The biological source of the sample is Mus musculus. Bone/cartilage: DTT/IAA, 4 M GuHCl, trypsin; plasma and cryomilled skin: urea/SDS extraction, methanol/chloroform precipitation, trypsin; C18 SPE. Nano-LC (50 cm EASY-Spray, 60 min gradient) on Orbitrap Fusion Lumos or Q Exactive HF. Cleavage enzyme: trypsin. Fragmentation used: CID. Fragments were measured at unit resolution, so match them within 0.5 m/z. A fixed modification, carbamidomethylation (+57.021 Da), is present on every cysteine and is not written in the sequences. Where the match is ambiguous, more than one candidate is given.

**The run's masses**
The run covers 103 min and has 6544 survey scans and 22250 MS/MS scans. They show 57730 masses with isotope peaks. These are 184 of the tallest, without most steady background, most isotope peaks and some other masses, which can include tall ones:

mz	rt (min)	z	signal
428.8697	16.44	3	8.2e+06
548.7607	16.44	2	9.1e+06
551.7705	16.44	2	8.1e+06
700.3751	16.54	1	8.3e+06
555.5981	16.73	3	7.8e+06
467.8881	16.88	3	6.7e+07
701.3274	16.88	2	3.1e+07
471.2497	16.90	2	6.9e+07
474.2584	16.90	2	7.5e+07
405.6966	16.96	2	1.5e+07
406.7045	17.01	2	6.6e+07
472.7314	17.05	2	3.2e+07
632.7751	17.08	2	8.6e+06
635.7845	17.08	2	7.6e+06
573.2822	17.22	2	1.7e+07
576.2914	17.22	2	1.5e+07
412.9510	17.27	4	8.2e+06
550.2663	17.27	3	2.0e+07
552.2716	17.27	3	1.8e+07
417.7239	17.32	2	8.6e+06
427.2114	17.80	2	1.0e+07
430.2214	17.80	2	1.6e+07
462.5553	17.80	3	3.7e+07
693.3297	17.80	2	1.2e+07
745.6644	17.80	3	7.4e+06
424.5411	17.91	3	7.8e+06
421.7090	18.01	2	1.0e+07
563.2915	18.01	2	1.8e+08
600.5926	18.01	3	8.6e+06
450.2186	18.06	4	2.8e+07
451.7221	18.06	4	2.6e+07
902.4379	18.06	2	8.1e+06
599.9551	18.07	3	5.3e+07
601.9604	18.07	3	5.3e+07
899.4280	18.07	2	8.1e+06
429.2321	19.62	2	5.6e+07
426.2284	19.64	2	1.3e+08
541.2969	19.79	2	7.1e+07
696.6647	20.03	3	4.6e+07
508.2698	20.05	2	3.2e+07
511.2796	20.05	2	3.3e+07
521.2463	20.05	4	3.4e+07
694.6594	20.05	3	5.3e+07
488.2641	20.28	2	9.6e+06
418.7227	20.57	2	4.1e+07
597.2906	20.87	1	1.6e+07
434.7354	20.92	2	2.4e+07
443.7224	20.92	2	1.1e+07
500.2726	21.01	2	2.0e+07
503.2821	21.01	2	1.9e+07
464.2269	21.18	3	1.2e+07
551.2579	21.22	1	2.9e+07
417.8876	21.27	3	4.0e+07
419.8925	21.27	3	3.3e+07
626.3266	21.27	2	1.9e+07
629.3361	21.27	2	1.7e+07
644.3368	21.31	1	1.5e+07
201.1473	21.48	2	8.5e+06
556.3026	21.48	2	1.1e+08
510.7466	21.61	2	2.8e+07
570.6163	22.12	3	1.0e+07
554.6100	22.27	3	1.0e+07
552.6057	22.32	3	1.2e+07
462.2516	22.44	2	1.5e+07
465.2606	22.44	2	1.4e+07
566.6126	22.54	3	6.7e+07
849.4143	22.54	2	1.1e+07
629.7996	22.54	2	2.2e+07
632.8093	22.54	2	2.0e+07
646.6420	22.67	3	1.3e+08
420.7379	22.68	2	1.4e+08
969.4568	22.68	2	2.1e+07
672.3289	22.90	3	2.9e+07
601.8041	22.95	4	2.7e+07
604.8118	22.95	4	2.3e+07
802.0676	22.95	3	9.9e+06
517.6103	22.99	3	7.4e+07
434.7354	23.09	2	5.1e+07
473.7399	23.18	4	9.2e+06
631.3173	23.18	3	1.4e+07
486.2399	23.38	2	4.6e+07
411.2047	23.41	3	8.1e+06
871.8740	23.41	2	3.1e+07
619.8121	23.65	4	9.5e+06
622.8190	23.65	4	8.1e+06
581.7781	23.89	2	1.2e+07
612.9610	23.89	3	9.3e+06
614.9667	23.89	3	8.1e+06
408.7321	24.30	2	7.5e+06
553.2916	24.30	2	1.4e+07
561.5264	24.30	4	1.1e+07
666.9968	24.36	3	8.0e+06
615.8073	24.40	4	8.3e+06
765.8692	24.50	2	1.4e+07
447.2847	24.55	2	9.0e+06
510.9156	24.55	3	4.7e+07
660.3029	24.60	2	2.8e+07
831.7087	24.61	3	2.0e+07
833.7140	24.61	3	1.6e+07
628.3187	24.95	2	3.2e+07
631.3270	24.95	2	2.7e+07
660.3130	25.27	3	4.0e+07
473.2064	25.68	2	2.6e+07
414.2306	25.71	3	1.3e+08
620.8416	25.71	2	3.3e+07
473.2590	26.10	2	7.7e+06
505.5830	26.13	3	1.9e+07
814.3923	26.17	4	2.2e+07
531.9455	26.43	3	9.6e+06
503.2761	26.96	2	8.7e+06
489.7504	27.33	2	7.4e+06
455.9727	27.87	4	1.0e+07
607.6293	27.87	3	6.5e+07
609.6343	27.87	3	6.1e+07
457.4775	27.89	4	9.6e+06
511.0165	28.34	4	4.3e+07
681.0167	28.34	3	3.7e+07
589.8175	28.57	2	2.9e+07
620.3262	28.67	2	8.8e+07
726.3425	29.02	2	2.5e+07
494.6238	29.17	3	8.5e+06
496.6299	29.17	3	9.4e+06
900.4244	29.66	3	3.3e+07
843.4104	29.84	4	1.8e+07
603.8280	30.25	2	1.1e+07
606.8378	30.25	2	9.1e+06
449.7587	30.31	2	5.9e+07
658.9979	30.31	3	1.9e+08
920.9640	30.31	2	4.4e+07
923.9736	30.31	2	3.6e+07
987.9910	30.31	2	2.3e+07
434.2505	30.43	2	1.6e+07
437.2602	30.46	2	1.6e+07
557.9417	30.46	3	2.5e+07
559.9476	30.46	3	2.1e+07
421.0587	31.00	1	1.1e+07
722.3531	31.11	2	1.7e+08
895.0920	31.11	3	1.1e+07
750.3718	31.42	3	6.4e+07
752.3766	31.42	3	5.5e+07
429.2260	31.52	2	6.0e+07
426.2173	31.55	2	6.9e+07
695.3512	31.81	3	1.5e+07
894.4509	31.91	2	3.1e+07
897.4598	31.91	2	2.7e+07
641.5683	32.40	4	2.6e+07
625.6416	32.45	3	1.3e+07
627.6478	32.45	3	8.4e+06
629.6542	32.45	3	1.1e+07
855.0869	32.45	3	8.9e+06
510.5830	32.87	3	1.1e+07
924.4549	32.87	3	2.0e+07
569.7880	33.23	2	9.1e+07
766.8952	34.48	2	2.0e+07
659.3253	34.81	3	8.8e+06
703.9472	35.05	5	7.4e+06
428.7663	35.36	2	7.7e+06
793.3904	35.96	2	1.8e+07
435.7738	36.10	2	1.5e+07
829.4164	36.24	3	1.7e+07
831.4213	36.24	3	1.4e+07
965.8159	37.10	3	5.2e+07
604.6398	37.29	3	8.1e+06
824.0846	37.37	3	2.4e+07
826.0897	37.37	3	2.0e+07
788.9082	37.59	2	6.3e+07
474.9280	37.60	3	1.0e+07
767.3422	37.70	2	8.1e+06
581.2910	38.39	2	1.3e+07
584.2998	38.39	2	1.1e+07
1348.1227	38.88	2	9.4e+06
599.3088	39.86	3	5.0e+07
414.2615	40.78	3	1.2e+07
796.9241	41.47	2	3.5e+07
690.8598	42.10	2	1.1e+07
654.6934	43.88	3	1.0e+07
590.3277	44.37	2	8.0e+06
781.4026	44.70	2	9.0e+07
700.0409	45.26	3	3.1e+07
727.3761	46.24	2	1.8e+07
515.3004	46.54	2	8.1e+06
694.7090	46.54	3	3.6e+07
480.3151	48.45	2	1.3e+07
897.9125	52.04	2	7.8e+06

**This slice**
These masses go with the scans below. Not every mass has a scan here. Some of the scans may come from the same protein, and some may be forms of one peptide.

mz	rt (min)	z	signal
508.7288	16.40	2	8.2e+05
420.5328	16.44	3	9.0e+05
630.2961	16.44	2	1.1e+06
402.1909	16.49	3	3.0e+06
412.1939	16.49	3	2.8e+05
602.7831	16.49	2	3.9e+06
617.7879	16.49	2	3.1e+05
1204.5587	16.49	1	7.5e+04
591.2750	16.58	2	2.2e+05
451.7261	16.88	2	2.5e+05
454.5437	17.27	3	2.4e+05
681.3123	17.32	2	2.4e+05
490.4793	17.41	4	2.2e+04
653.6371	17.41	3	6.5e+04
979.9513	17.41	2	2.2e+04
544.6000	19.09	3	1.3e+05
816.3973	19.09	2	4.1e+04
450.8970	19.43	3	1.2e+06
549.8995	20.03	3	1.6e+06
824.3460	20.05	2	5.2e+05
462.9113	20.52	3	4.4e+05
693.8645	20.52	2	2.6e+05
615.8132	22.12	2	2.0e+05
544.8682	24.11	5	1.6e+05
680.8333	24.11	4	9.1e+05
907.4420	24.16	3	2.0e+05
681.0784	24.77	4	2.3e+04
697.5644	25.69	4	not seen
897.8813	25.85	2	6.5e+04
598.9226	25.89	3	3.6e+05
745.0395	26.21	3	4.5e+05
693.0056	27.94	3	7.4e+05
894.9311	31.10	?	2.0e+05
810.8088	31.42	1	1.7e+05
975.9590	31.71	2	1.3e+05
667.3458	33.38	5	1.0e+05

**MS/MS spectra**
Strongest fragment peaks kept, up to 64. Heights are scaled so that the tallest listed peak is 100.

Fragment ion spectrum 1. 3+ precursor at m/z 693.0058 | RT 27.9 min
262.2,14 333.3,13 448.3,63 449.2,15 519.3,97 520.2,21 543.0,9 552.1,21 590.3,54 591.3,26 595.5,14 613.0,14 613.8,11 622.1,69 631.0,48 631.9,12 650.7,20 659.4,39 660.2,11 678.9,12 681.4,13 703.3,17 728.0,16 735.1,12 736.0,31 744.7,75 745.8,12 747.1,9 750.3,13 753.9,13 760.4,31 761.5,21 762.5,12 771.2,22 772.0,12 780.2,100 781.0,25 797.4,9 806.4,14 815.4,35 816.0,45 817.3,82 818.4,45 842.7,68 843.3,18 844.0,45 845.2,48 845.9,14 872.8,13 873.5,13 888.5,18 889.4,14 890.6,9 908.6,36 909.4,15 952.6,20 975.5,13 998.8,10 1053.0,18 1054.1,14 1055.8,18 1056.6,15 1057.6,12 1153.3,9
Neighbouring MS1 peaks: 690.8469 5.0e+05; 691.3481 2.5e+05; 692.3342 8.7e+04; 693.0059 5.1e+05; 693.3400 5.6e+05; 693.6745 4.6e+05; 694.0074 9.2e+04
Peak labels:
y2 262.2
y3 333.3
y4 448.3
y5 519.3
y6 590.3
y7 703.3
y8 760.4
y9 817.3
y10 888.5
y11 975.5
b14²⁺ 595.5
b15²⁺ 631.0
b16²⁺ 659.4
b18²⁺ 744.7
b19²⁺ 780.2
b20²⁺ 815.4
b22²⁺ 908.6
b15-H2O²⁺ 622.1
b17-H2O²⁺ 678.9
b20-H2O²⁺ 806.4
b13²⁺ or y13²⁺ 552.1
y4 M+1 449.2
y5 M+1 520.2
y6 M+1 591.3
y9 M+1 818.4
Assignment: RAGSSSGSGVQGASAGGLAADASR (strong, 90%)

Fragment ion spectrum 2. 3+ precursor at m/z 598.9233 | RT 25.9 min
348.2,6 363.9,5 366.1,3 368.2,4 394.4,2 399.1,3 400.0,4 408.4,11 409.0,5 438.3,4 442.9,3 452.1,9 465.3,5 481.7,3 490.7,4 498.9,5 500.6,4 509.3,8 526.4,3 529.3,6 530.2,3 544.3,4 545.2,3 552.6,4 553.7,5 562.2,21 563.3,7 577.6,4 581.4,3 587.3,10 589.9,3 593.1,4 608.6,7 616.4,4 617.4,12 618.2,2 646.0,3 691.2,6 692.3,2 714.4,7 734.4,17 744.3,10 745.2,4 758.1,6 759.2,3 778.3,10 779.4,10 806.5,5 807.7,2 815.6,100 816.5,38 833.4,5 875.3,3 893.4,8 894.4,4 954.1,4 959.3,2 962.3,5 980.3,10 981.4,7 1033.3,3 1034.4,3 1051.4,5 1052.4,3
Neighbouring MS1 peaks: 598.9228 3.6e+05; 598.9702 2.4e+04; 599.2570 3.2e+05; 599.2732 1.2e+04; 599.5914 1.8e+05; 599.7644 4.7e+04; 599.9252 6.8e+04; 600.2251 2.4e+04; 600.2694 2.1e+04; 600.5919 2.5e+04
Peak labels:
y3 368.2
y5 562.2
y6 691.2
y7 778.3
y8 893.4
y9 980.3
y9²⁺ 490.7
y10 1051.4
b5 529.3
b6 616.4
b7 744.3
b8²⁺ 408.4
b9²⁺ 452.1
b10²⁺ 509.3
b12²⁺ 617.4
b16²⁺ 815.6
b5 M+1 530.2
y5 M+1 563.3
y6 M+1 692.3
b7 M+1 745.2
y8 M+1 894.4
y9 M+1 981.4
y10 M+1 1052.4
Assignment: RGVSESQASDSEGHSDF (very strong, 99%)

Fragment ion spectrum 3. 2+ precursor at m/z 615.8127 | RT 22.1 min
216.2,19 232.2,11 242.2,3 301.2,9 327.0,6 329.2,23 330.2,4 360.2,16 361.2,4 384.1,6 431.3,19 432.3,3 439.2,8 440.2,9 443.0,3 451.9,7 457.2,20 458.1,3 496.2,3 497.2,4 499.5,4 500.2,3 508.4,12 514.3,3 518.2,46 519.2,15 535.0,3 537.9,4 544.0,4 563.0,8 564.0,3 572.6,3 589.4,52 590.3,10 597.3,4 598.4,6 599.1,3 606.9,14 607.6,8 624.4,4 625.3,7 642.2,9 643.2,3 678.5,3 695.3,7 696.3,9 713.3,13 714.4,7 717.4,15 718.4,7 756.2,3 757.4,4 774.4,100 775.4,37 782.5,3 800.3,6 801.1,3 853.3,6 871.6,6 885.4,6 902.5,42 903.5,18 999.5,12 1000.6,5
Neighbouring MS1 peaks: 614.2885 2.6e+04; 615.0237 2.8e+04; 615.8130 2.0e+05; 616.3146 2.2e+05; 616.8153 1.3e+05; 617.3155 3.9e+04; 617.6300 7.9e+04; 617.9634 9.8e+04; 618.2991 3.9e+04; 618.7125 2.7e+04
Peak labels:
y2 232.2
y3 360.2
y4 431.3
y5 518.2
y6 589.4
y7 717.4
y8 774.4
y9 902.5
y10²⁺ 508.4
b3 216.2
b4 329.2
b5 457.2
b6 514.3
b7 642.2
b8 713.3
b10 871.6
b11 999.5
y8-NH3 757.4
y9-NH3 885.4
b5-H2O 439.2
b5-NH3 440.2
b6-H2O 496.2
b6-NH3 497.2
b7-H2O 624.4
b7-NH3 625.3
b8-H2O 695.3
b8-NH3 696.3
b9-H2O 782.5
a4 301.2
p-H2O²⁺ 606.9
y3 M+1 361.2
y4 M+1 432.3
b5 M+1 458.1
y5 M+1 519.2
y6 M+1 590.3
b7 M+1 643.2
b8 M+1 714.4
y7 M+1 718.4
y8 M+1 775.4
y9 M+1 903.5
b11 M+1 1000.6
Assignment: SGALQGQASAQGR (very strong, 99%)

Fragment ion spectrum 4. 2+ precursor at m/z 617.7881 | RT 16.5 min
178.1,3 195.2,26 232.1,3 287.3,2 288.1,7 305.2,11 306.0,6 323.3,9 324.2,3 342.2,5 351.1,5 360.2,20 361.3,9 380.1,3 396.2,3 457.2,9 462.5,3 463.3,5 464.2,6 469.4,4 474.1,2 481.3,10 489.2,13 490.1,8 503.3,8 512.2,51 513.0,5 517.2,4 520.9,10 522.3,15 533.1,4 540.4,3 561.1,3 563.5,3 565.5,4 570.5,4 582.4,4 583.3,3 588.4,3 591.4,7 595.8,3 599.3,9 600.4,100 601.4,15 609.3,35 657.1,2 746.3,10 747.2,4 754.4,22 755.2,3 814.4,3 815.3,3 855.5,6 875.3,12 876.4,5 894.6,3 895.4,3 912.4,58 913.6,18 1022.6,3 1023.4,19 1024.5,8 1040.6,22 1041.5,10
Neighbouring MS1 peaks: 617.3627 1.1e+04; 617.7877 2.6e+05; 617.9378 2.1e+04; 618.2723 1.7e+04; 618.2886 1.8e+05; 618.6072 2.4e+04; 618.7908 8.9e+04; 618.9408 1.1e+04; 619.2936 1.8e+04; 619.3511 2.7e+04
Peak labels:
y2 232.1
y3 360.2
y4 489.2
y6 754.4
y7 855.5
y8 912.4
y9 1040.6
y9²⁺ 520.9
b2 195.2
b3 323.3
b4 380.1
b5 481.3
b7 746.3
b8 875.3
y3-H2O 342.2
y5-H2O 599.3
y9-H2O 1022.6
y9-NH3 1023.4
b3-H2O 305.2
b5-H2O 463.3
b5-NH3 464.2
b6-H2O or y5-NH3 600.4
p-H2O²⁺ 609.3
b7 M+1 747.2
y6 M+1 755.2
b8 M+1 876.4
y8 M+1 913.6
y9-NH3 M+1 1024.5
y9 M+1 1041.5
Assignment: GHQGTHQEQGR (very strong, 99%)

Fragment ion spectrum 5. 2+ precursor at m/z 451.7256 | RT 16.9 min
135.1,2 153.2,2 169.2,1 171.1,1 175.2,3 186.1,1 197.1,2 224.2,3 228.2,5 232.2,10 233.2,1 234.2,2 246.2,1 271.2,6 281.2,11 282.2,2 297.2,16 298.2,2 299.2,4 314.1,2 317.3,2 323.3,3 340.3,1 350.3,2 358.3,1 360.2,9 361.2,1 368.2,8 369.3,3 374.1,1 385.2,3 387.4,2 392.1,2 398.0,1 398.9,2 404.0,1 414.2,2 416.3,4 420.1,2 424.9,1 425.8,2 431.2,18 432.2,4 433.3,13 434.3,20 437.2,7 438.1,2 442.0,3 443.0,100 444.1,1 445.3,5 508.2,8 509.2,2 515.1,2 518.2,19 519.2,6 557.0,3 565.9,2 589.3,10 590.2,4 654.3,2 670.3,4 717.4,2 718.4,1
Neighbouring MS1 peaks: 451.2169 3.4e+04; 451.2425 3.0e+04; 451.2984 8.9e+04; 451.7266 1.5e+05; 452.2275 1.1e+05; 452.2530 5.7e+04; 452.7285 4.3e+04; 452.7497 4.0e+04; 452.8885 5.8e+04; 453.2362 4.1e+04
Relative to scan 3, the neutral mass is about 328.17 Da lighter. The peaks in common include that scan's y2, y3, y4, y5 and y6. Moved by the same mass: that scan's b7 to 314.1 (b3 here), b8 to 385.2 (b4 here).
Peak labels:
y1 175.2
y2 232.2
y3 360.2
y4 431.2
y5 518.2
y6 589.3
b3 314.1
b4 385.2
b3-NH3 297.2
b4-NH3 368.2
p-H2O²⁺ 443.0
y3 M+1 361.2
y4 M+1 432.2
y5 M+1 519.2
y6 M+1 590.2
Assignment: QGQASAQGR (very strong, 99%)

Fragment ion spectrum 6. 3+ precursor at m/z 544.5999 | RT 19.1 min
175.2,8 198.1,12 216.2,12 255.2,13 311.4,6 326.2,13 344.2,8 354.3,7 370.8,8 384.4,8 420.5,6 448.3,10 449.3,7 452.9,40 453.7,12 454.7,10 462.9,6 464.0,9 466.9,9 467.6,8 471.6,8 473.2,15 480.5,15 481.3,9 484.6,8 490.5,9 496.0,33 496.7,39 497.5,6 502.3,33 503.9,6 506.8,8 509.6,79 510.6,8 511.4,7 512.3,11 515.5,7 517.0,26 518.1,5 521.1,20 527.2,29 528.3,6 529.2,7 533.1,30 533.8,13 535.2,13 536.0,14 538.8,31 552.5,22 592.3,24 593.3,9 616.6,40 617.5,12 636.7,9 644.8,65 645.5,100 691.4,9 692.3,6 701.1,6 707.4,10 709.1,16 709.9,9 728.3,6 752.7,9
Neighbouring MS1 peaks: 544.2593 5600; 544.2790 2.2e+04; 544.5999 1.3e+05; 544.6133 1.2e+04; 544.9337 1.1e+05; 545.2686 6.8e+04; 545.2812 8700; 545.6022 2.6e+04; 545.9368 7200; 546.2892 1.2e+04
Peak labels:
y1 175.2
y4 448.3
y5 535.2
y6 592.3
y7 691.4
y9²⁺ 452.9
y10²⁺ 517.0
y11²⁺ 552.5
y12²⁺ 616.6
y13²⁺ 644.8
y14²⁺ 709.1
y14³⁺ 473.2
y15²⁺ 752.7
y15³⁺ 502.3
b3 216.2
b4 344.2
b6 529.2
b8 728.3
b10²⁺ 471.6
b3-H2O 198.1
b4-H2O 326.2
b11²⁺ or y16³⁺ 521.1
p-H2O³⁺ 538.8
y6 M+1 593.3
Assignment: AGSQGQAQGRVGSSADR (very strong, 99%)

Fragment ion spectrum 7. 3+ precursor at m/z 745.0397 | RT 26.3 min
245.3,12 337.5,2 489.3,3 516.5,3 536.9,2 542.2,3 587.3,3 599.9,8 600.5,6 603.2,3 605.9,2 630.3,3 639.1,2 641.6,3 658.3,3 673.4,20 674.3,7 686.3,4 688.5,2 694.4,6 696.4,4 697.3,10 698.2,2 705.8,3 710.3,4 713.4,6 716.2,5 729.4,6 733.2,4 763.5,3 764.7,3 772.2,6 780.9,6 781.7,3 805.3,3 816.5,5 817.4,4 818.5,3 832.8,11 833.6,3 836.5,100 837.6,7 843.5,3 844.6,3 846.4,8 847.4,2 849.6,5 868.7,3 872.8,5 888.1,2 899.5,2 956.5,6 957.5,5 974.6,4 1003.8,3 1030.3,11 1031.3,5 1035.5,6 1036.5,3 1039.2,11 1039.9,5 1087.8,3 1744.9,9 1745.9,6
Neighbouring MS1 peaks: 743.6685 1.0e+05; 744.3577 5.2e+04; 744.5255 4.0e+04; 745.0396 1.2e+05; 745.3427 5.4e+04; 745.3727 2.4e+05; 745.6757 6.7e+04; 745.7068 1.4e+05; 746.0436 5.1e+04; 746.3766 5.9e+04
Peak labels:
y4 489.3
y4²⁺ 245.3
y14²⁺ 630.3
y15²⁺ 694.4
y19²⁺ 844.6
y20²⁺ 888.1
y23²⁺ 1003.8
y24²⁺ 1039.2
b7 603.2
b10 846.4
b11 974.6
b12²⁺ 516.5
b21 1744.9
y6-NH3 658.3
b8-NH3 673.4
b24²⁺ or y24-H2O²⁺ 1030.3
b8-NH3 M+1 674.3
b10 M+1 847.4
b21 M+1 1745.9
Assignment: RAGSSSGSGVQGASAGGLAADASRR (strong, 90%)

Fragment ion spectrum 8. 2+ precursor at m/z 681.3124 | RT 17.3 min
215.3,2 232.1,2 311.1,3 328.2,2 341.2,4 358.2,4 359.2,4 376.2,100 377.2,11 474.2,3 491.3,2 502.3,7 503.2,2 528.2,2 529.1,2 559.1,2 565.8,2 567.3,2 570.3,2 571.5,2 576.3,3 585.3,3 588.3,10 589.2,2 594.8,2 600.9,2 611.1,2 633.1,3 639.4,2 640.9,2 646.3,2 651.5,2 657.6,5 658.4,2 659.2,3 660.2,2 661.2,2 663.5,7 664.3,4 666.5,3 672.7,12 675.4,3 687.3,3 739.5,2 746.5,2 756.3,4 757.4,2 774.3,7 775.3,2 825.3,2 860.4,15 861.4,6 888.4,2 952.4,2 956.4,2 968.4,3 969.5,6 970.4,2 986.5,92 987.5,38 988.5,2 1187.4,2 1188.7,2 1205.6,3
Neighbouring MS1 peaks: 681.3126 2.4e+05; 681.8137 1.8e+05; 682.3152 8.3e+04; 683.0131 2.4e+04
Peak labels:
y4 376.2
y5 491.3
y6 588.3
y7 675.4
y9 860.4
b6 502.3
b8 687.3
b9 774.3
b11 986.5
b14 1187.4
y4-H2O 358.2
b5-H2O 328.2
b9-H2O 756.3
b11-H2O 968.4
b11-NH3 969.5
a9 746.5
y4 M+1 377.2
b6 M+1 503.2
y6 M+1 589.2
b9 M+1 775.3
y9 M+1 861.4
b11-NH3 M+1 970.4
b11 M+1 987.5
Assignment: SGSGGRGQSPDGSGR (very strong, 99%)

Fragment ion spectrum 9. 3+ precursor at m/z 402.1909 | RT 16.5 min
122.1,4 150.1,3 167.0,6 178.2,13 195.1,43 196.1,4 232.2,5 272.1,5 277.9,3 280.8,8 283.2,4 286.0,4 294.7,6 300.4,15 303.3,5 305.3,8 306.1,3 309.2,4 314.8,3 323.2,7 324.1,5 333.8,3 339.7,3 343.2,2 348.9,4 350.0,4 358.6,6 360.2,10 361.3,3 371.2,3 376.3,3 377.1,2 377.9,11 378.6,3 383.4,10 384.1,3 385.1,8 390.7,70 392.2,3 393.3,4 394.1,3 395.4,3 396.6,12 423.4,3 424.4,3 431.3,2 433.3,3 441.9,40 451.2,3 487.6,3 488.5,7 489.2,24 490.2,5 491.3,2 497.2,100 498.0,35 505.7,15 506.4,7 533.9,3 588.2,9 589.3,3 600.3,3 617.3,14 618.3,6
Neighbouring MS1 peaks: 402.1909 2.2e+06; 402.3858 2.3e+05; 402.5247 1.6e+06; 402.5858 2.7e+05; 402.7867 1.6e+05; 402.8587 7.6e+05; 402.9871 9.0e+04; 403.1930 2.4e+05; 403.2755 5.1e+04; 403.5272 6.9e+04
Peak labels:
y2 232.2
y3 360.2
y4 489.2
y5 617.3
y6²⁺ 377.9
y8²⁺ 441.9
y9²⁺ 505.7
y10³⁺ 383.4
b2 195.1
b3 323.2
b5 451.2
b6 588.2
y5-H2O²⁺ 300.4
a2 167.0
y3 M+1 361.3
y4 M+1 490.2
b6 M+1 589.3
y5 M+1 618.3
Assignment: GHQGAHQEQGR (very strong, 99%)

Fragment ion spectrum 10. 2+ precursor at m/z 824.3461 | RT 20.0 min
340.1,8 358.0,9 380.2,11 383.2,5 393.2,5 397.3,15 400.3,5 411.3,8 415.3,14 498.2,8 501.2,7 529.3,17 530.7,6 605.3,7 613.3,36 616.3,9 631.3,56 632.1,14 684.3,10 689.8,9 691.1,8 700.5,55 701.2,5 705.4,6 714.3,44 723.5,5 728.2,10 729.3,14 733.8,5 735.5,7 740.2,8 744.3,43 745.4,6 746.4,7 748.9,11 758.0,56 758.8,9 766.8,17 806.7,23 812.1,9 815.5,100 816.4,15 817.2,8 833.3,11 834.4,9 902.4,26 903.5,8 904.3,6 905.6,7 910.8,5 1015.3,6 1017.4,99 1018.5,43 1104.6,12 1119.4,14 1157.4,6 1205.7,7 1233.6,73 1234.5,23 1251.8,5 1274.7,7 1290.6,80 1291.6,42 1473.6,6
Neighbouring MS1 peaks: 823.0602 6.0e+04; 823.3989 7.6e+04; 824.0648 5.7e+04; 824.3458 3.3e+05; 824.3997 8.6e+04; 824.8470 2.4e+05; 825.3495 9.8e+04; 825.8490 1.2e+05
Against scan 2, this peptide measures about 147.07 Da lighter. The peaks in common include scan 2's b5, b6 and b7. Moved by the same mass: that scan's y5 to 415.3 (y4 here), y7 to 631.3 (y6 here), y9 to 833.3 (y8 here).
Peak labels:
y4 415.3
y6 631.3
y8 833.3
y11 1119.4
b4 400.3
b5 529.3
b6 616.3
b7 744.3
b9 902.4
b10 1017.4
b11 1104.6
b12 1233.6
b13 1290.6
b14²⁺ 714.3
b15²⁺ 758.0
y3-H2O 340.1
y4-H2O 397.3
y6-H2O 613.3
y7-H2O 728.2
y7-NH3 729.3
y15-H2O 1473.6
b4-NH3 383.2
a5 501.2
a12 1205.7
b7 M+1 745.4
b9 M+1 903.5
b10 M+1 1018.5
b12 M+1 1234.5
b13 M+1 1291.6
Assignment: RGVSESQASDSEGHSD (very strong, 99%)

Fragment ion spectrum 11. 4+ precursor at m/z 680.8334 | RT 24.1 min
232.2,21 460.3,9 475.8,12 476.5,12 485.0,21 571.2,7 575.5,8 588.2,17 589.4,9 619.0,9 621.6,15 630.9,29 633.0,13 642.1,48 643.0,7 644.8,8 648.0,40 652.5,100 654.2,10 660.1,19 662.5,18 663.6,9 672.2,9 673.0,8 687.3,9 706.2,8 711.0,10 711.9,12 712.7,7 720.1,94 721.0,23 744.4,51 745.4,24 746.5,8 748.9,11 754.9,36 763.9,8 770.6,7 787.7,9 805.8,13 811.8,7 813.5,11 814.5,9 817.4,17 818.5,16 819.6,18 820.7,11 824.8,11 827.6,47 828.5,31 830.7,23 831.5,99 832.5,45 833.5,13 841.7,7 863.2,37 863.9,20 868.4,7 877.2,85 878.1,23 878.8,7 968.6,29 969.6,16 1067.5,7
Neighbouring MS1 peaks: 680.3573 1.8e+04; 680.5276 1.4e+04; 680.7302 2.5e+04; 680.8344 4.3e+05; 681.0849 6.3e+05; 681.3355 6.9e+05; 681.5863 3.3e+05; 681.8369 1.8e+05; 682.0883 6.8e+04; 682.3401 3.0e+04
Peak labels:
y2 232.2
y4 460.3
y5 588.2
y6 687.3
y7 744.4
y8 831.5
y9 968.6
y9²⁺ 485.0
y10 1067.5
y12²⁺ 642.1
y23³⁺ 817.4
b10²⁺ 575.5
b11²⁺ 619.0
b12²⁺ 662.5
b13²⁺ 720.1
b15²⁺ 827.6
b16²⁺ 877.2
b17³⁺ 630.9
b22³⁺ 787.7
b23³⁺ 830.7
y5-NH3 571.2
y8-H2O 813.5
b13-H2O²⁺ 711.0
y5 M+1 589.4
y7 M+1 745.4
y8 M+1 832.5
y9 M+1 969.6
Assignment: DRPRQPSPSQSSDSQVHSGVQVEGR (very strong, 99%)

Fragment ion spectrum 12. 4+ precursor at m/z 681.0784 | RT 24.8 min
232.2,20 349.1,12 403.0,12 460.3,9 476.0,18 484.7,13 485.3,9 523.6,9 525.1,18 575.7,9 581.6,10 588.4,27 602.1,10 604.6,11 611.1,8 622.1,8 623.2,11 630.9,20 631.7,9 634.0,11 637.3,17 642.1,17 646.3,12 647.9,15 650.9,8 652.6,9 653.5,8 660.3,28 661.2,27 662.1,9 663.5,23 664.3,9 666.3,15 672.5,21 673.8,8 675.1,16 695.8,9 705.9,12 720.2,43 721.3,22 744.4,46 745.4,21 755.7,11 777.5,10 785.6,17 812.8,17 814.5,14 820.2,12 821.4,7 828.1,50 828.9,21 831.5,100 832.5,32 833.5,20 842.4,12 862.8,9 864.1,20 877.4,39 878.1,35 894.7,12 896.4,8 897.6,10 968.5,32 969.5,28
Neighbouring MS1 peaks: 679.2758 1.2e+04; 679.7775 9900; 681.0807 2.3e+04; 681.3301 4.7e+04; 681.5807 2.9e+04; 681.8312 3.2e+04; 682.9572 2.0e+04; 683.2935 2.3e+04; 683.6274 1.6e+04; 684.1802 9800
Peak labels:
y2 232.2
y4 460.3
y5 588.4
y7 744.4
y8 831.5
y9 968.5
y12²⁺ 642.1
b13²⁺ 720.2
b15²⁺ 828.1
b16²⁺ 877.4
b5-NH3 637.3
y7 M+1 745.4
y8 M+1 832.5
Assignment: DRPRQ[Deamidated]PSPSQSSDSQVHSGVQVEGR (weak, 40%); DRPRQPSPSQ[Deamidated]SSDSQVHSGVQVEGR (very weak, 25%); DRPRQPSPSQSSDSQ[Deamidated]VHSGVQVEGR (very weak, 15%)
The peaks do not settle the modification site.

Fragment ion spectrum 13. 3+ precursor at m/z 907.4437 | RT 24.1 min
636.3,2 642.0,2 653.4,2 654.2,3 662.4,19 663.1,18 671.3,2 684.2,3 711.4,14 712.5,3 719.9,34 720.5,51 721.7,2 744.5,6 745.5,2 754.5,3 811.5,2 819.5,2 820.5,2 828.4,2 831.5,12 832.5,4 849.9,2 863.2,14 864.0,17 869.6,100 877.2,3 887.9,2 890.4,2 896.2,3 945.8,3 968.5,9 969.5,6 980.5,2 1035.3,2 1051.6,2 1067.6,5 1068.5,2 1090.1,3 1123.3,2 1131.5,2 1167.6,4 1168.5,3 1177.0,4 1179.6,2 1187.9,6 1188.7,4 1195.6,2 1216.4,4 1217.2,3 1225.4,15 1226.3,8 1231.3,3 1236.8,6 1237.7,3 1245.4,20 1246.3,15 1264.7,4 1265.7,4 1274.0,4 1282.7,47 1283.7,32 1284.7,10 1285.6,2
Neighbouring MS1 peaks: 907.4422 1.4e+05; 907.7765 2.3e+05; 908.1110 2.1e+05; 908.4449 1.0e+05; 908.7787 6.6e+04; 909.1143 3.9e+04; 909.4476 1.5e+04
The same neutral mass as scan 11, in a different charge state and at about the same time. Shared peaks include that scan's b12²⁺, b13²⁺, b16²⁺, y7, y8, y9, y10 and y12²⁺.
Peak labels:
y7 744.5
y8 831.5
y9 968.5
y10 1067.6
y12 1282.7
y12²⁺ 642.0
y23²⁺ 1225.4
y24³⁺ 869.6
b5 653.4
b12²⁺ 662.4
b13²⁺ 719.9
b16²⁺ 877.2
b23²⁺ 1245.4
y7 M+1 745.5
y8 M+1 832.5
y9 M+1 969.5
y10 M+1 1068.5
y12 M+1 1283.7
Assignment: DRPRQPSPSQSSDSQVHSGVQVEGR (very strong, 99%)

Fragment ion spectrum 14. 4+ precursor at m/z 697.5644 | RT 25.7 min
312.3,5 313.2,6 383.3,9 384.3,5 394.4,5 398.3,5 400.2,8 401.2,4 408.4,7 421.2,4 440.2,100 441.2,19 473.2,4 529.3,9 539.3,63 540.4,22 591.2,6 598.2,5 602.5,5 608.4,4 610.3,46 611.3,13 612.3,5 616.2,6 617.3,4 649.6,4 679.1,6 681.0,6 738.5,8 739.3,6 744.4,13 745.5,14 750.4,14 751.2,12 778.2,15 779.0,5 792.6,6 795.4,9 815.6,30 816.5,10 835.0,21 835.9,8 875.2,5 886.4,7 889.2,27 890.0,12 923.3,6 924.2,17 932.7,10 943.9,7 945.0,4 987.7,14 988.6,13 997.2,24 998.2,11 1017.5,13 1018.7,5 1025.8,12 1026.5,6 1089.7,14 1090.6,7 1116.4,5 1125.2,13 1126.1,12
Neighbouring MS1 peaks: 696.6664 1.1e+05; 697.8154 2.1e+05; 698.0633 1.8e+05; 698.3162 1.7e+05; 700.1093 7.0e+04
Compared with scan 2, this peptide measures about 992.48 Da heavier. The peaks in common include scan 2's b5, b6 and b7.
Peak labels:
y2 312.3
y3 383.3
y4 440.2
y5 539.3
y6 610.3
y7 738.5
y8 795.4
y8²⁺ 398.3
y13²⁺ 681.0
y15²⁺ 778.2
b3 313.2
b4 400.2
b5 529.3
b6 616.2
b7 744.4
b10 1017.5
b17²⁺ 889.2
b18²⁺ 932.7
b19²⁺ 997.2
b20²⁺ 1025.8
b21²⁺ 1089.7
b22²⁺ 1125.2
b22³⁺ 750.4
b16²⁺ or b8 815.6
y4 M+1 441.2
y5 M+1 540.4
y6 M+1 611.3
b10 M+1 1018.7
Assignment: RGVSESQASDSEGHSDFSEGQAVGAHR (very strong, 99%)

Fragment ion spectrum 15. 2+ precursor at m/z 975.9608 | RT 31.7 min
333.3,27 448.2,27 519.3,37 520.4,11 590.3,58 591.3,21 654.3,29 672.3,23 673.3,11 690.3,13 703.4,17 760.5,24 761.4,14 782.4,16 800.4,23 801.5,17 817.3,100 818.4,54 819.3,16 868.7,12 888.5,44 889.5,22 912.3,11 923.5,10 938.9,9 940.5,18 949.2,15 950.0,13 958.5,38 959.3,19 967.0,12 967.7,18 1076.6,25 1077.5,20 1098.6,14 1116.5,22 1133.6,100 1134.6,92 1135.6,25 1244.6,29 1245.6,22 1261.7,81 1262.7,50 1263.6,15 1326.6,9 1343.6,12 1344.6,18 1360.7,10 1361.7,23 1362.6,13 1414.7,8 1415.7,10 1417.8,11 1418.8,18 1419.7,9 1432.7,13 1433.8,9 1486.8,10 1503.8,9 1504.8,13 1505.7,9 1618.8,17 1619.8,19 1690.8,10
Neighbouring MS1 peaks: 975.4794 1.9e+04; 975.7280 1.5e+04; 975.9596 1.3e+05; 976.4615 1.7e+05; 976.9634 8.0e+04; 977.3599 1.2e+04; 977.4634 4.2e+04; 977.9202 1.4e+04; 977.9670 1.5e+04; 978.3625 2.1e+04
Peak labels:
y3 333.3
y4 448.2
y5 519.3
y6 590.3
y7 703.4
y8 760.5
y9 817.3
y10 888.5
y12 1076.6
y13 1133.6
y14 1261.7
y15 1360.7
y16 1417.8
y17 1504.8
y20²⁺ 868.7
y22²⁺ 940.5
b9 690.3
b17 1361.7
b18 1432.7
b19 1503.8
b20 1618.8
y14-NH3 1244.6
b9-H2O 672.3
b10-H2O 800.4
b14-H2O 1116.5
b17-NH3 1344.6
b18-H2O 1414.7
b18-NH3 1415.7
b12-H2O or y11-NH3 958.5
y17-H2O or b19-NH3 1486.8
p-H2O²⁺ 967.0
y5 M+1 520.4
b9-H2O M+1 673.3
y8 M+1 761.4
y10 M+1 889.5
y12 M+1 1077.5
y14-NH3 M+1 1245.6
y14 M+1 1262.7
b17 M+1 1362.6
b18 M+1 1433.8
y17 M+1 1505.7
b20 M+1 1619.8
Assignment: AGSSSGSGVQGTSAGGLAADASR (very strong, 99%)

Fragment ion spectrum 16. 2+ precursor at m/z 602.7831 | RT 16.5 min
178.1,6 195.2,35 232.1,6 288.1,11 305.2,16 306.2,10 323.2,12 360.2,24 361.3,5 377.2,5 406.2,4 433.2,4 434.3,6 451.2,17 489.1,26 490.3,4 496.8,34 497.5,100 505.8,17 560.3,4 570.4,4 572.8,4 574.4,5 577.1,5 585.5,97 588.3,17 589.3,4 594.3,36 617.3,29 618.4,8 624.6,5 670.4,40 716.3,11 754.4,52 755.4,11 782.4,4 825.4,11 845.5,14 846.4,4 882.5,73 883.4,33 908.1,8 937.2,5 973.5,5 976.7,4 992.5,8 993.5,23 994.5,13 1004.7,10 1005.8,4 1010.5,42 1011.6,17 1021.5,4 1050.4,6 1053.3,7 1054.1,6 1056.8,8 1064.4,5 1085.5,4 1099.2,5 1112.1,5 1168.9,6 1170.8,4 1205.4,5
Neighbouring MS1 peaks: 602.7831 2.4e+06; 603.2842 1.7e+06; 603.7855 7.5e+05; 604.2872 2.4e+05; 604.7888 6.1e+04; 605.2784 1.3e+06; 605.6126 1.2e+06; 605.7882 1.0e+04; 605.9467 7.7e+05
Same neutral mass as scan 9, at another charge and at about the same time. Shared peaks include that scan's b3, b5, b6, y2, y3, y4, y5 and y9²⁺.
Peak labels:
y2 232.1
y3 360.2
y4 489.1
y5 617.3
y6 754.4
y7 825.4
y8 882.5
y9 1010.5
y9²⁺ 505.8
y10²⁺ 574.4
b2 195.2
b3 323.2
b5 451.2
b6 588.3
b7 716.3
b8 845.5
b9 973.5
y9-H2O 992.5
y9-NH3 993.5
y9-H2O²⁺ 496.8
b2-NH3 178.1
b3-H2O 305.2
b5-H2O 433.2
b5-NH3 434.3
b6-H2O 570.4
a6 560.3
y3 M+1 361.3
y4 M+1 490.3
b6 M+1 589.3
y5 M+1 618.4
y6 M+1 755.4
b8 M+1 846.4
y8 M+1 883.4
y9-NH3 M+1 994.5
y9 M+1 1011.6
Assignment: GHQGAHQEQGR (very strong, 99%)

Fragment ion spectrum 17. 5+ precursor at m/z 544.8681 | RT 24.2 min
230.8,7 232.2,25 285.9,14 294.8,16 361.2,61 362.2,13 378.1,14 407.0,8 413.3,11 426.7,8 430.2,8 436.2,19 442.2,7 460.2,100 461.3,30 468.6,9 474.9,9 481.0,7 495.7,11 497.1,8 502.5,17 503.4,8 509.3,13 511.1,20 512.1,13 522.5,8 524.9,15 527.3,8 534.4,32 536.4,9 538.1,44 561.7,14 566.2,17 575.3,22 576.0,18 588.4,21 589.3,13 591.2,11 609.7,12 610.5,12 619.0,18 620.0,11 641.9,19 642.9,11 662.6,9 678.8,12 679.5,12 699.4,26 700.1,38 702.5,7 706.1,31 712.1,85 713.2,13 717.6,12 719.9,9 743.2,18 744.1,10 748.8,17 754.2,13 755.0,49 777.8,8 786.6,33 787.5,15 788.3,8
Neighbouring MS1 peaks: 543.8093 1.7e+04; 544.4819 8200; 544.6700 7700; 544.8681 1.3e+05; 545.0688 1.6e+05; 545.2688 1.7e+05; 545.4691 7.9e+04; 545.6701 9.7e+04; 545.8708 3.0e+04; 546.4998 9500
The same neutral mass as scan 11, in a different charge state and at about the same time. Shared peaks include scan 11's b10²⁺, b11²⁺, b12²⁺, b13²⁺, y2, y4, y5 and y12²⁺.
Peak labels:
y2 232.2
y3 361.2
y4 460.2
y4²⁺ 230.8
y5 588.4
y10²⁺ 534.4
y12²⁺ 641.9
y13²⁺ 699.4
y14²⁺ 743.2
y15²⁺ 786.6
b10²⁺ 575.3
b11²⁺ 619.0
b12²⁺ 662.6
b13²⁺ 719.9
b20³⁺ 712.1
y4-H2O 442.2
y3 M+1 362.2
y4 M+1 461.3
Assignment: DRPRQPSPSQSSDSQVHSGVQVEGR (very strong, 99%)

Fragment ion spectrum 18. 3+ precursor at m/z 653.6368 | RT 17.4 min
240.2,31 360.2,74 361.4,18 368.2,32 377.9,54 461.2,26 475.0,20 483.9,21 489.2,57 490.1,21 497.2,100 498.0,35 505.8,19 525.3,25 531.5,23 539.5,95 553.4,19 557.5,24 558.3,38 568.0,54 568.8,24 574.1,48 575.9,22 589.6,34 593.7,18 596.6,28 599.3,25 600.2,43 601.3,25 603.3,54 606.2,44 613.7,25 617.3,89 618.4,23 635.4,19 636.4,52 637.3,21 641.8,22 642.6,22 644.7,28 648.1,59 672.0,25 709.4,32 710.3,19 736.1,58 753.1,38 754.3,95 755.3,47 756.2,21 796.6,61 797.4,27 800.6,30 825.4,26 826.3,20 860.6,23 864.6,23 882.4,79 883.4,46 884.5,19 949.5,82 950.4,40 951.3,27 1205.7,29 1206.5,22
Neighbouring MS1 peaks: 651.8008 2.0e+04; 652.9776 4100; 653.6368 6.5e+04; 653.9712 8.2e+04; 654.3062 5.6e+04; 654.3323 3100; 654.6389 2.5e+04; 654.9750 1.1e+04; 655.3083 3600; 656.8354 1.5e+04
Relative to scan 16, this peptide measures about 754.34 Da heavier. Shared peaks include that scan's y3, y4, y5, y6, y7, y8 and y9²⁺. Moved by the same mass: that scan's b2 to 949.5 (b9 here), b5 to 1205.7 (b12 here).
Peak labels:
y3 360.2
y4 489.2
y5 617.3
y6 754.3
y7 825.4
y8 882.4
y9²⁺ 505.8
y13²⁺ 709.4
y14²⁺ 753.1
y15²⁺ 796.6
y15³⁺ 531.5
y16²⁺ 860.6
b2 240.2
b3 368.2
b6 599.3
b9 949.5
b10²⁺ 539.5
b11²⁺ 568.0
b12 1205.7
b14²⁺ 736.1
b15²⁺ 800.6
b16²⁺ 864.6
b5-NH3 or y15-H2O³⁺ 525.3
y16³⁺ or y10²⁺ 574.1
b13²⁺ or y12-H2O²⁺ 672.0
y3 M+1 361.4
y4 M+1 490.1
y5 M+1 618.4
y8 M+1 883.4
b9 M+1 950.4
b12 M+1 1206.5
Assignment: [Gln->pyro-Glu]-QQQSSGRGHQGAHQEQGR (very strong, 99%)

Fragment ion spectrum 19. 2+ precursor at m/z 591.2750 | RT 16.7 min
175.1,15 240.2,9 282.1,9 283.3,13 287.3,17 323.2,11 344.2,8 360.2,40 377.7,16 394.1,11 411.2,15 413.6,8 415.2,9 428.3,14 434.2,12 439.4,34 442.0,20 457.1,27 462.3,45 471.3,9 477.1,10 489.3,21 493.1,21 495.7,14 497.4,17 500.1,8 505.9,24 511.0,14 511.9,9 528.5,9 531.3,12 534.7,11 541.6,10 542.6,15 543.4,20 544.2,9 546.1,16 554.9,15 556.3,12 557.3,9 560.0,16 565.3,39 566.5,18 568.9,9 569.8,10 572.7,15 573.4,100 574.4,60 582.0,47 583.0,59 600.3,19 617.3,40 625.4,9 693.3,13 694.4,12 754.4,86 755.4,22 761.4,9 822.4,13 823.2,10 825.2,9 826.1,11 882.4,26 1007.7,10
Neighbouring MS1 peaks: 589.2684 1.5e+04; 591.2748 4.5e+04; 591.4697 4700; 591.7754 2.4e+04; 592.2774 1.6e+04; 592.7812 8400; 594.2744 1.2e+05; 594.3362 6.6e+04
Peak labels:
y1 175.1
y3 360.2
y4 489.3
y5 617.3
y6 754.4
y6²⁺ 377.7
y8 882.4
y9²⁺ 505.9
b5 428.3
b6 565.3
b7 693.3
b8 822.4
y4-H2O 471.3
y5-NH3 600.3
b3-H2O 282.1
p-H2O²⁺ 582.0
y6 M+1 755.4
Assignment: GNQGAHQEQGR (very strong, 99%)

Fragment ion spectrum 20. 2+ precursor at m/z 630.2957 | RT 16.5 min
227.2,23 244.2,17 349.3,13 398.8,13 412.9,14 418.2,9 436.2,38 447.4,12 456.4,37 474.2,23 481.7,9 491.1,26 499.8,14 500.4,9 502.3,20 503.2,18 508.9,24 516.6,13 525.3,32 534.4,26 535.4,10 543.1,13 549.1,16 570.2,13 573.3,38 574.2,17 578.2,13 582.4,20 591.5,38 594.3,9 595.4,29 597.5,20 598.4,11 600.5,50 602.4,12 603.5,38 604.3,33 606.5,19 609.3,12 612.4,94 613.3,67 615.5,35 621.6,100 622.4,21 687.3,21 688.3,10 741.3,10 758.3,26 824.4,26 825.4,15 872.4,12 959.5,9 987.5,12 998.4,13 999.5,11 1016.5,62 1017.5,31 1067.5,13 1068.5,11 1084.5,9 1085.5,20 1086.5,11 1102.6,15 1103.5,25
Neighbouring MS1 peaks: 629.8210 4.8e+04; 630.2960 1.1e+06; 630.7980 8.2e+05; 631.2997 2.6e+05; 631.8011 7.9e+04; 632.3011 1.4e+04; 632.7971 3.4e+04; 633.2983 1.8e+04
Peak labels:
y3 349.3
y4 436.2
y5 573.3
y7 758.3
y8 872.4
y9 959.5
y10 1016.5
y10²⁺ 508.9
b2 244.2
b5 502.3
b7 687.3
b8 824.4
b9²⁺ 456.4
b10 998.4
b11 1085.5
y4-H2O 418.2
y7-NH3 741.3
b2-NH3 227.2
b11-H2O 1067.5
a5 474.2
p-H2O²⁺ 621.6
y5 M+1 574.2
b7 M+1 688.3
b8 M+1 825.4
y10 M+1 1017.5
b11-H2O M+1 1068.5
b11 M+1 1086.5
Assignment: SRGSNQGHSSSR (very strong, 99%)

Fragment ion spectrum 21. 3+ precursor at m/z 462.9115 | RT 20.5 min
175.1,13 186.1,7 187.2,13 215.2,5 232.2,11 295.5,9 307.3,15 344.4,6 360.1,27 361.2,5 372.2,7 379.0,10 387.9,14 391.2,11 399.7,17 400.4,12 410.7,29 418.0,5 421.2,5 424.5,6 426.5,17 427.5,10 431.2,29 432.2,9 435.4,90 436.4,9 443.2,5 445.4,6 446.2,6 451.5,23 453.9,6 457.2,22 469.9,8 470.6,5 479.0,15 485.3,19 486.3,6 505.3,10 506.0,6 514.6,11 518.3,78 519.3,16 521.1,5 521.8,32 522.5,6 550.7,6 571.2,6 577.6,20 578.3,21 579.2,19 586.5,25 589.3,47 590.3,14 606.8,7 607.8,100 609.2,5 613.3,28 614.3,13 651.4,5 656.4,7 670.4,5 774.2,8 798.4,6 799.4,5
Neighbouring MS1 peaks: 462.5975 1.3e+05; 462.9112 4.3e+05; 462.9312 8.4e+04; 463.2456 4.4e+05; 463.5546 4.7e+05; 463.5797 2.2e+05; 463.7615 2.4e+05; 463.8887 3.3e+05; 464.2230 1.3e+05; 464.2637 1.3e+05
Against scan 3, the neutral mass is about 156.10 Da heavier. Recurring here: that scan's y2, y3, y4, y5 and y6. Shifted by that mass: scan 3's b3 to 372.2 (b4 here), b4 to 485.3 (b5 here), b5 to 613.3 (b6 here), b6 to 670.4 (b7 here), b7 to 798.4 (b8 here).
Peak labels:
y1 175.1
y2 232.2
y3 360.1
y4 431.2
y5 518.3
y6 589.3
y8²⁺ 387.9
b4 372.2
b5 485.3
b6 613.3
b6²⁺ 307.3
b7 670.4
b8 798.4
b8²⁺ 399.7
b9²⁺ 435.4
b10²⁺ 479.0
b11²⁺ 514.6
b12²⁺ 578.3
y2-NH3 215.2
b10-H2O²⁺ 469.9
b11-H2O²⁺ 505.3
y3 M+1 361.2
y4 M+1 432.2
b5 M+1 486.3
y5 M+1 519.3
y6 M+1 590.3
b6 M+1 614.3
Assignment: RSGALQGQASAQGR (very strong, 99%)

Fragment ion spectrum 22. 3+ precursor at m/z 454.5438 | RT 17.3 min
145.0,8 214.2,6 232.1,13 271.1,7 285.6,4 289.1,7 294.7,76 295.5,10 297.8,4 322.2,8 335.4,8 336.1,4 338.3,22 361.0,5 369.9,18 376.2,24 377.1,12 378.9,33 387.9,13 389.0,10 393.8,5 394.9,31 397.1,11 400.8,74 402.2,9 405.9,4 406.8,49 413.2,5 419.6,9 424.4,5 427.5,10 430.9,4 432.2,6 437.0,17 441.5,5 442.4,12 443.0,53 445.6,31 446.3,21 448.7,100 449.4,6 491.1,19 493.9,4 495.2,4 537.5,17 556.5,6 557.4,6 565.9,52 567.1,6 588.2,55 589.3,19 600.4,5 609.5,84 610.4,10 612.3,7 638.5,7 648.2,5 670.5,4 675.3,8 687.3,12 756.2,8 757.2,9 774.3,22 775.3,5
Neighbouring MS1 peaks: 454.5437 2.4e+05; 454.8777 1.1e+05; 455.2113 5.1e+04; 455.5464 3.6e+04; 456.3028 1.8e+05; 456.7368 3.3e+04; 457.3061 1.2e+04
The same neutral mass as scan 8, in a different charge state and at about the same time. Recurring here: that scan's b8, b9, y4, y5, y6 and y7.
Peak labels:
y4 376.2
y5 491.1
y6 588.2
y6²⁺ 294.7
y7 675.3
y7²⁺ 338.3
y8²⁺ 402.2
y11²⁺ 537.5
y13²⁺ 609.5
y13³⁺ 406.8
b2 145.0
b4 289.1
b8 687.3
b9 774.3
b9²⁺ 387.9
b11²⁺ 493.9
b8-H2O²⁺ 335.4
y2 or b3 232.1
y12²⁺ or b13²⁺ 565.9
p-H2O³⁺ 448.7
y6 M+1 589.3
b9 M+1 775.3
Assignment: SGSGGRGQSPDGSGR (very strong, 99%)

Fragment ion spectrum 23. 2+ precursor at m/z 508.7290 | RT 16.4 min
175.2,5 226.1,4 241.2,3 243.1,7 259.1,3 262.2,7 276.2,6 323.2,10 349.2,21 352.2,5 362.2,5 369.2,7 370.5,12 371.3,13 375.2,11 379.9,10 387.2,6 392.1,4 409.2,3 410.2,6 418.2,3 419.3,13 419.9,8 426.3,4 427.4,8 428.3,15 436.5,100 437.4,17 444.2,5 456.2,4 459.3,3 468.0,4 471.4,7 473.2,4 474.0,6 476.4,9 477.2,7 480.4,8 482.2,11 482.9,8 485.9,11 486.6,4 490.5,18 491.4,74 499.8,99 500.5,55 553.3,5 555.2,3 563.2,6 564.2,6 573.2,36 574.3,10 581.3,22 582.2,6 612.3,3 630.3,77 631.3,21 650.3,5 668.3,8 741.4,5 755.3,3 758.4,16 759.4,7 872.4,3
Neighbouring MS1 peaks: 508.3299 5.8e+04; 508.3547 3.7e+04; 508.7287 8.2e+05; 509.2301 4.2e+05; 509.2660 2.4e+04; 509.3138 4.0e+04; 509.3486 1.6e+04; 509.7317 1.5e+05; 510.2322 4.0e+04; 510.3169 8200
Compared with scan 20, this peptide measures about 243.13 Da lighter. Recurring here: scan 20's y3, y5, y7 and y8. Shifted by that mass: scan 20's b5 to 259.1 (b3 here), b7 to 444.2 (b5 here), b8 to 581.3 (b6 here), b10 to 755.3 (b8 here).
Peak labels:
y1 175.2
y2 262.2
y3 349.2
y5 573.2
y6 630.3
y7 758.4
y7²⁺ 379.9
y8 872.4
y9²⁺ 480.4
b3 259.1
b4 387.2
b5 444.2
b6 581.3
b7 668.3
b8 755.3
y4-H2O 418.2
y4-NH3 419.3
y5-H2O 555.2
y6-H2O 612.3
y7-NH3 741.4
b3-H2O 241.2
b4-H2O 369.2
b5-H2O 426.3
b6-H2O 563.2
b6-NH3 564.2
b7-H2O 650.3
a6 553.3
y8²⁺ or y4 436.5
p-H2O²⁺ 499.8
y5 M+1 574.3
b6 M+1 582.2
y6 M+1 631.3
y7 M+1 759.4
Assignment: GSNQGHSSSR (very strong, 99%)

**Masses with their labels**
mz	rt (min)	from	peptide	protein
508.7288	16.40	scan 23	GSNQGHSSSR	Flg
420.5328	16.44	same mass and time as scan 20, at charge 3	SRGSNQGHSSSR	Flg
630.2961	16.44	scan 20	SRGSNQGHSSSR	Flg
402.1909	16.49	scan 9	GHQGAHQEQGR	Flg
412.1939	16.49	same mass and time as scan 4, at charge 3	GHQGTHQEQGR	Flg
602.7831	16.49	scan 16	GHQGAHQEQGR	Flg
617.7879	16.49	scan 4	GHQGTHQEQGR	Flg
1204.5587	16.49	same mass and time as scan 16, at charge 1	GHQGAHQEQGR	Flg
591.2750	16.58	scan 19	GNQGAHQEQGR	Flg
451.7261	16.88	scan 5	QGQASAQGR	Flg
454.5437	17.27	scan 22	SGSGGRGQSPDGSGR	Flg
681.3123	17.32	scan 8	SGSGGRGQSPDGSGR	Flg
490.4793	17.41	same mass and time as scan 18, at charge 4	[Gln->pyro-Glu]-QQQSSGRGHQGAHQEQGR	Flg
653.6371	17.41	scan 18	[Gln->pyro-Glu]-QQQSSGRGHQGAHQEQGR	Flg
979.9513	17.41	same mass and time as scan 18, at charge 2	[Gln->pyro-Glu]-QQQSSGRGHQGAHQEQGR	Flg
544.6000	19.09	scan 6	AGSQGQAQGRVGSSADR	Flg
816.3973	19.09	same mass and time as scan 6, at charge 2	AGSQGQAQGRVGSSADR	Flg
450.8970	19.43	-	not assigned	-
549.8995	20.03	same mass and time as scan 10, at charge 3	RGVSESQASDSEGHSD	Flg
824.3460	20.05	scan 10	RGVSESQASDSEGHSD	Flg
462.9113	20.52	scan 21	RSGALQGQASAQGR	a variant or close relative of Flg
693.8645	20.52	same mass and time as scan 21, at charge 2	RSGALQGQASAQGR	a variant or close relative of Flg
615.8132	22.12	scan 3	SGALQGQASAQGR	a variant or close relative of Flg
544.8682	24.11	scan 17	DRPRQPSPSQSSDSQVHSGVQVEGR	Flg
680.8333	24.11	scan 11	DRPRQPSPSQSSDSQVHSGVQVEGR	Flg
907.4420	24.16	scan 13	DRPRQPSPSQSSDSQVHSGVQVEGR	Flg
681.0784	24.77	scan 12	DRPRQ[Deamidated]PSPSQSSDSQVHSGVQVEGR (only a guess)	Flg, if the peptide is right
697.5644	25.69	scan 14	RGVSESQASDSEGHSDFSEGQAVGAHR	Flg
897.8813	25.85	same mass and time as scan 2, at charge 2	RGVSESQASDSEGHSDF	Flg
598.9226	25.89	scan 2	RGVSESQASDSEGHSDF	Flg
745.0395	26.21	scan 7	RAGSSSGSGVQGASAGGLAADASRR	Flg
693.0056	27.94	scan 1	RAGSSSGSGVQGASAGGLAADASR	Flg
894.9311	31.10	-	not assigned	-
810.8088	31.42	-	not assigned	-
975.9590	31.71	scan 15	AGSSSGSGVQGTSAGGLAADASR	a variant or close relative of Flg
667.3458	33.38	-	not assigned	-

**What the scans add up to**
- Scans 1, 2, 3, 4, 5, 6, 7, 8, 9, 10, 11, 13, 14, 15, 16, 17, 18, 19, 20, 21, 22 and 23: 18 peptides of Truncated profilaggrin/filaggrin flaky tail mutant form (Flg, C1KG51) or of its close relatives. Scan 12 may belong here too.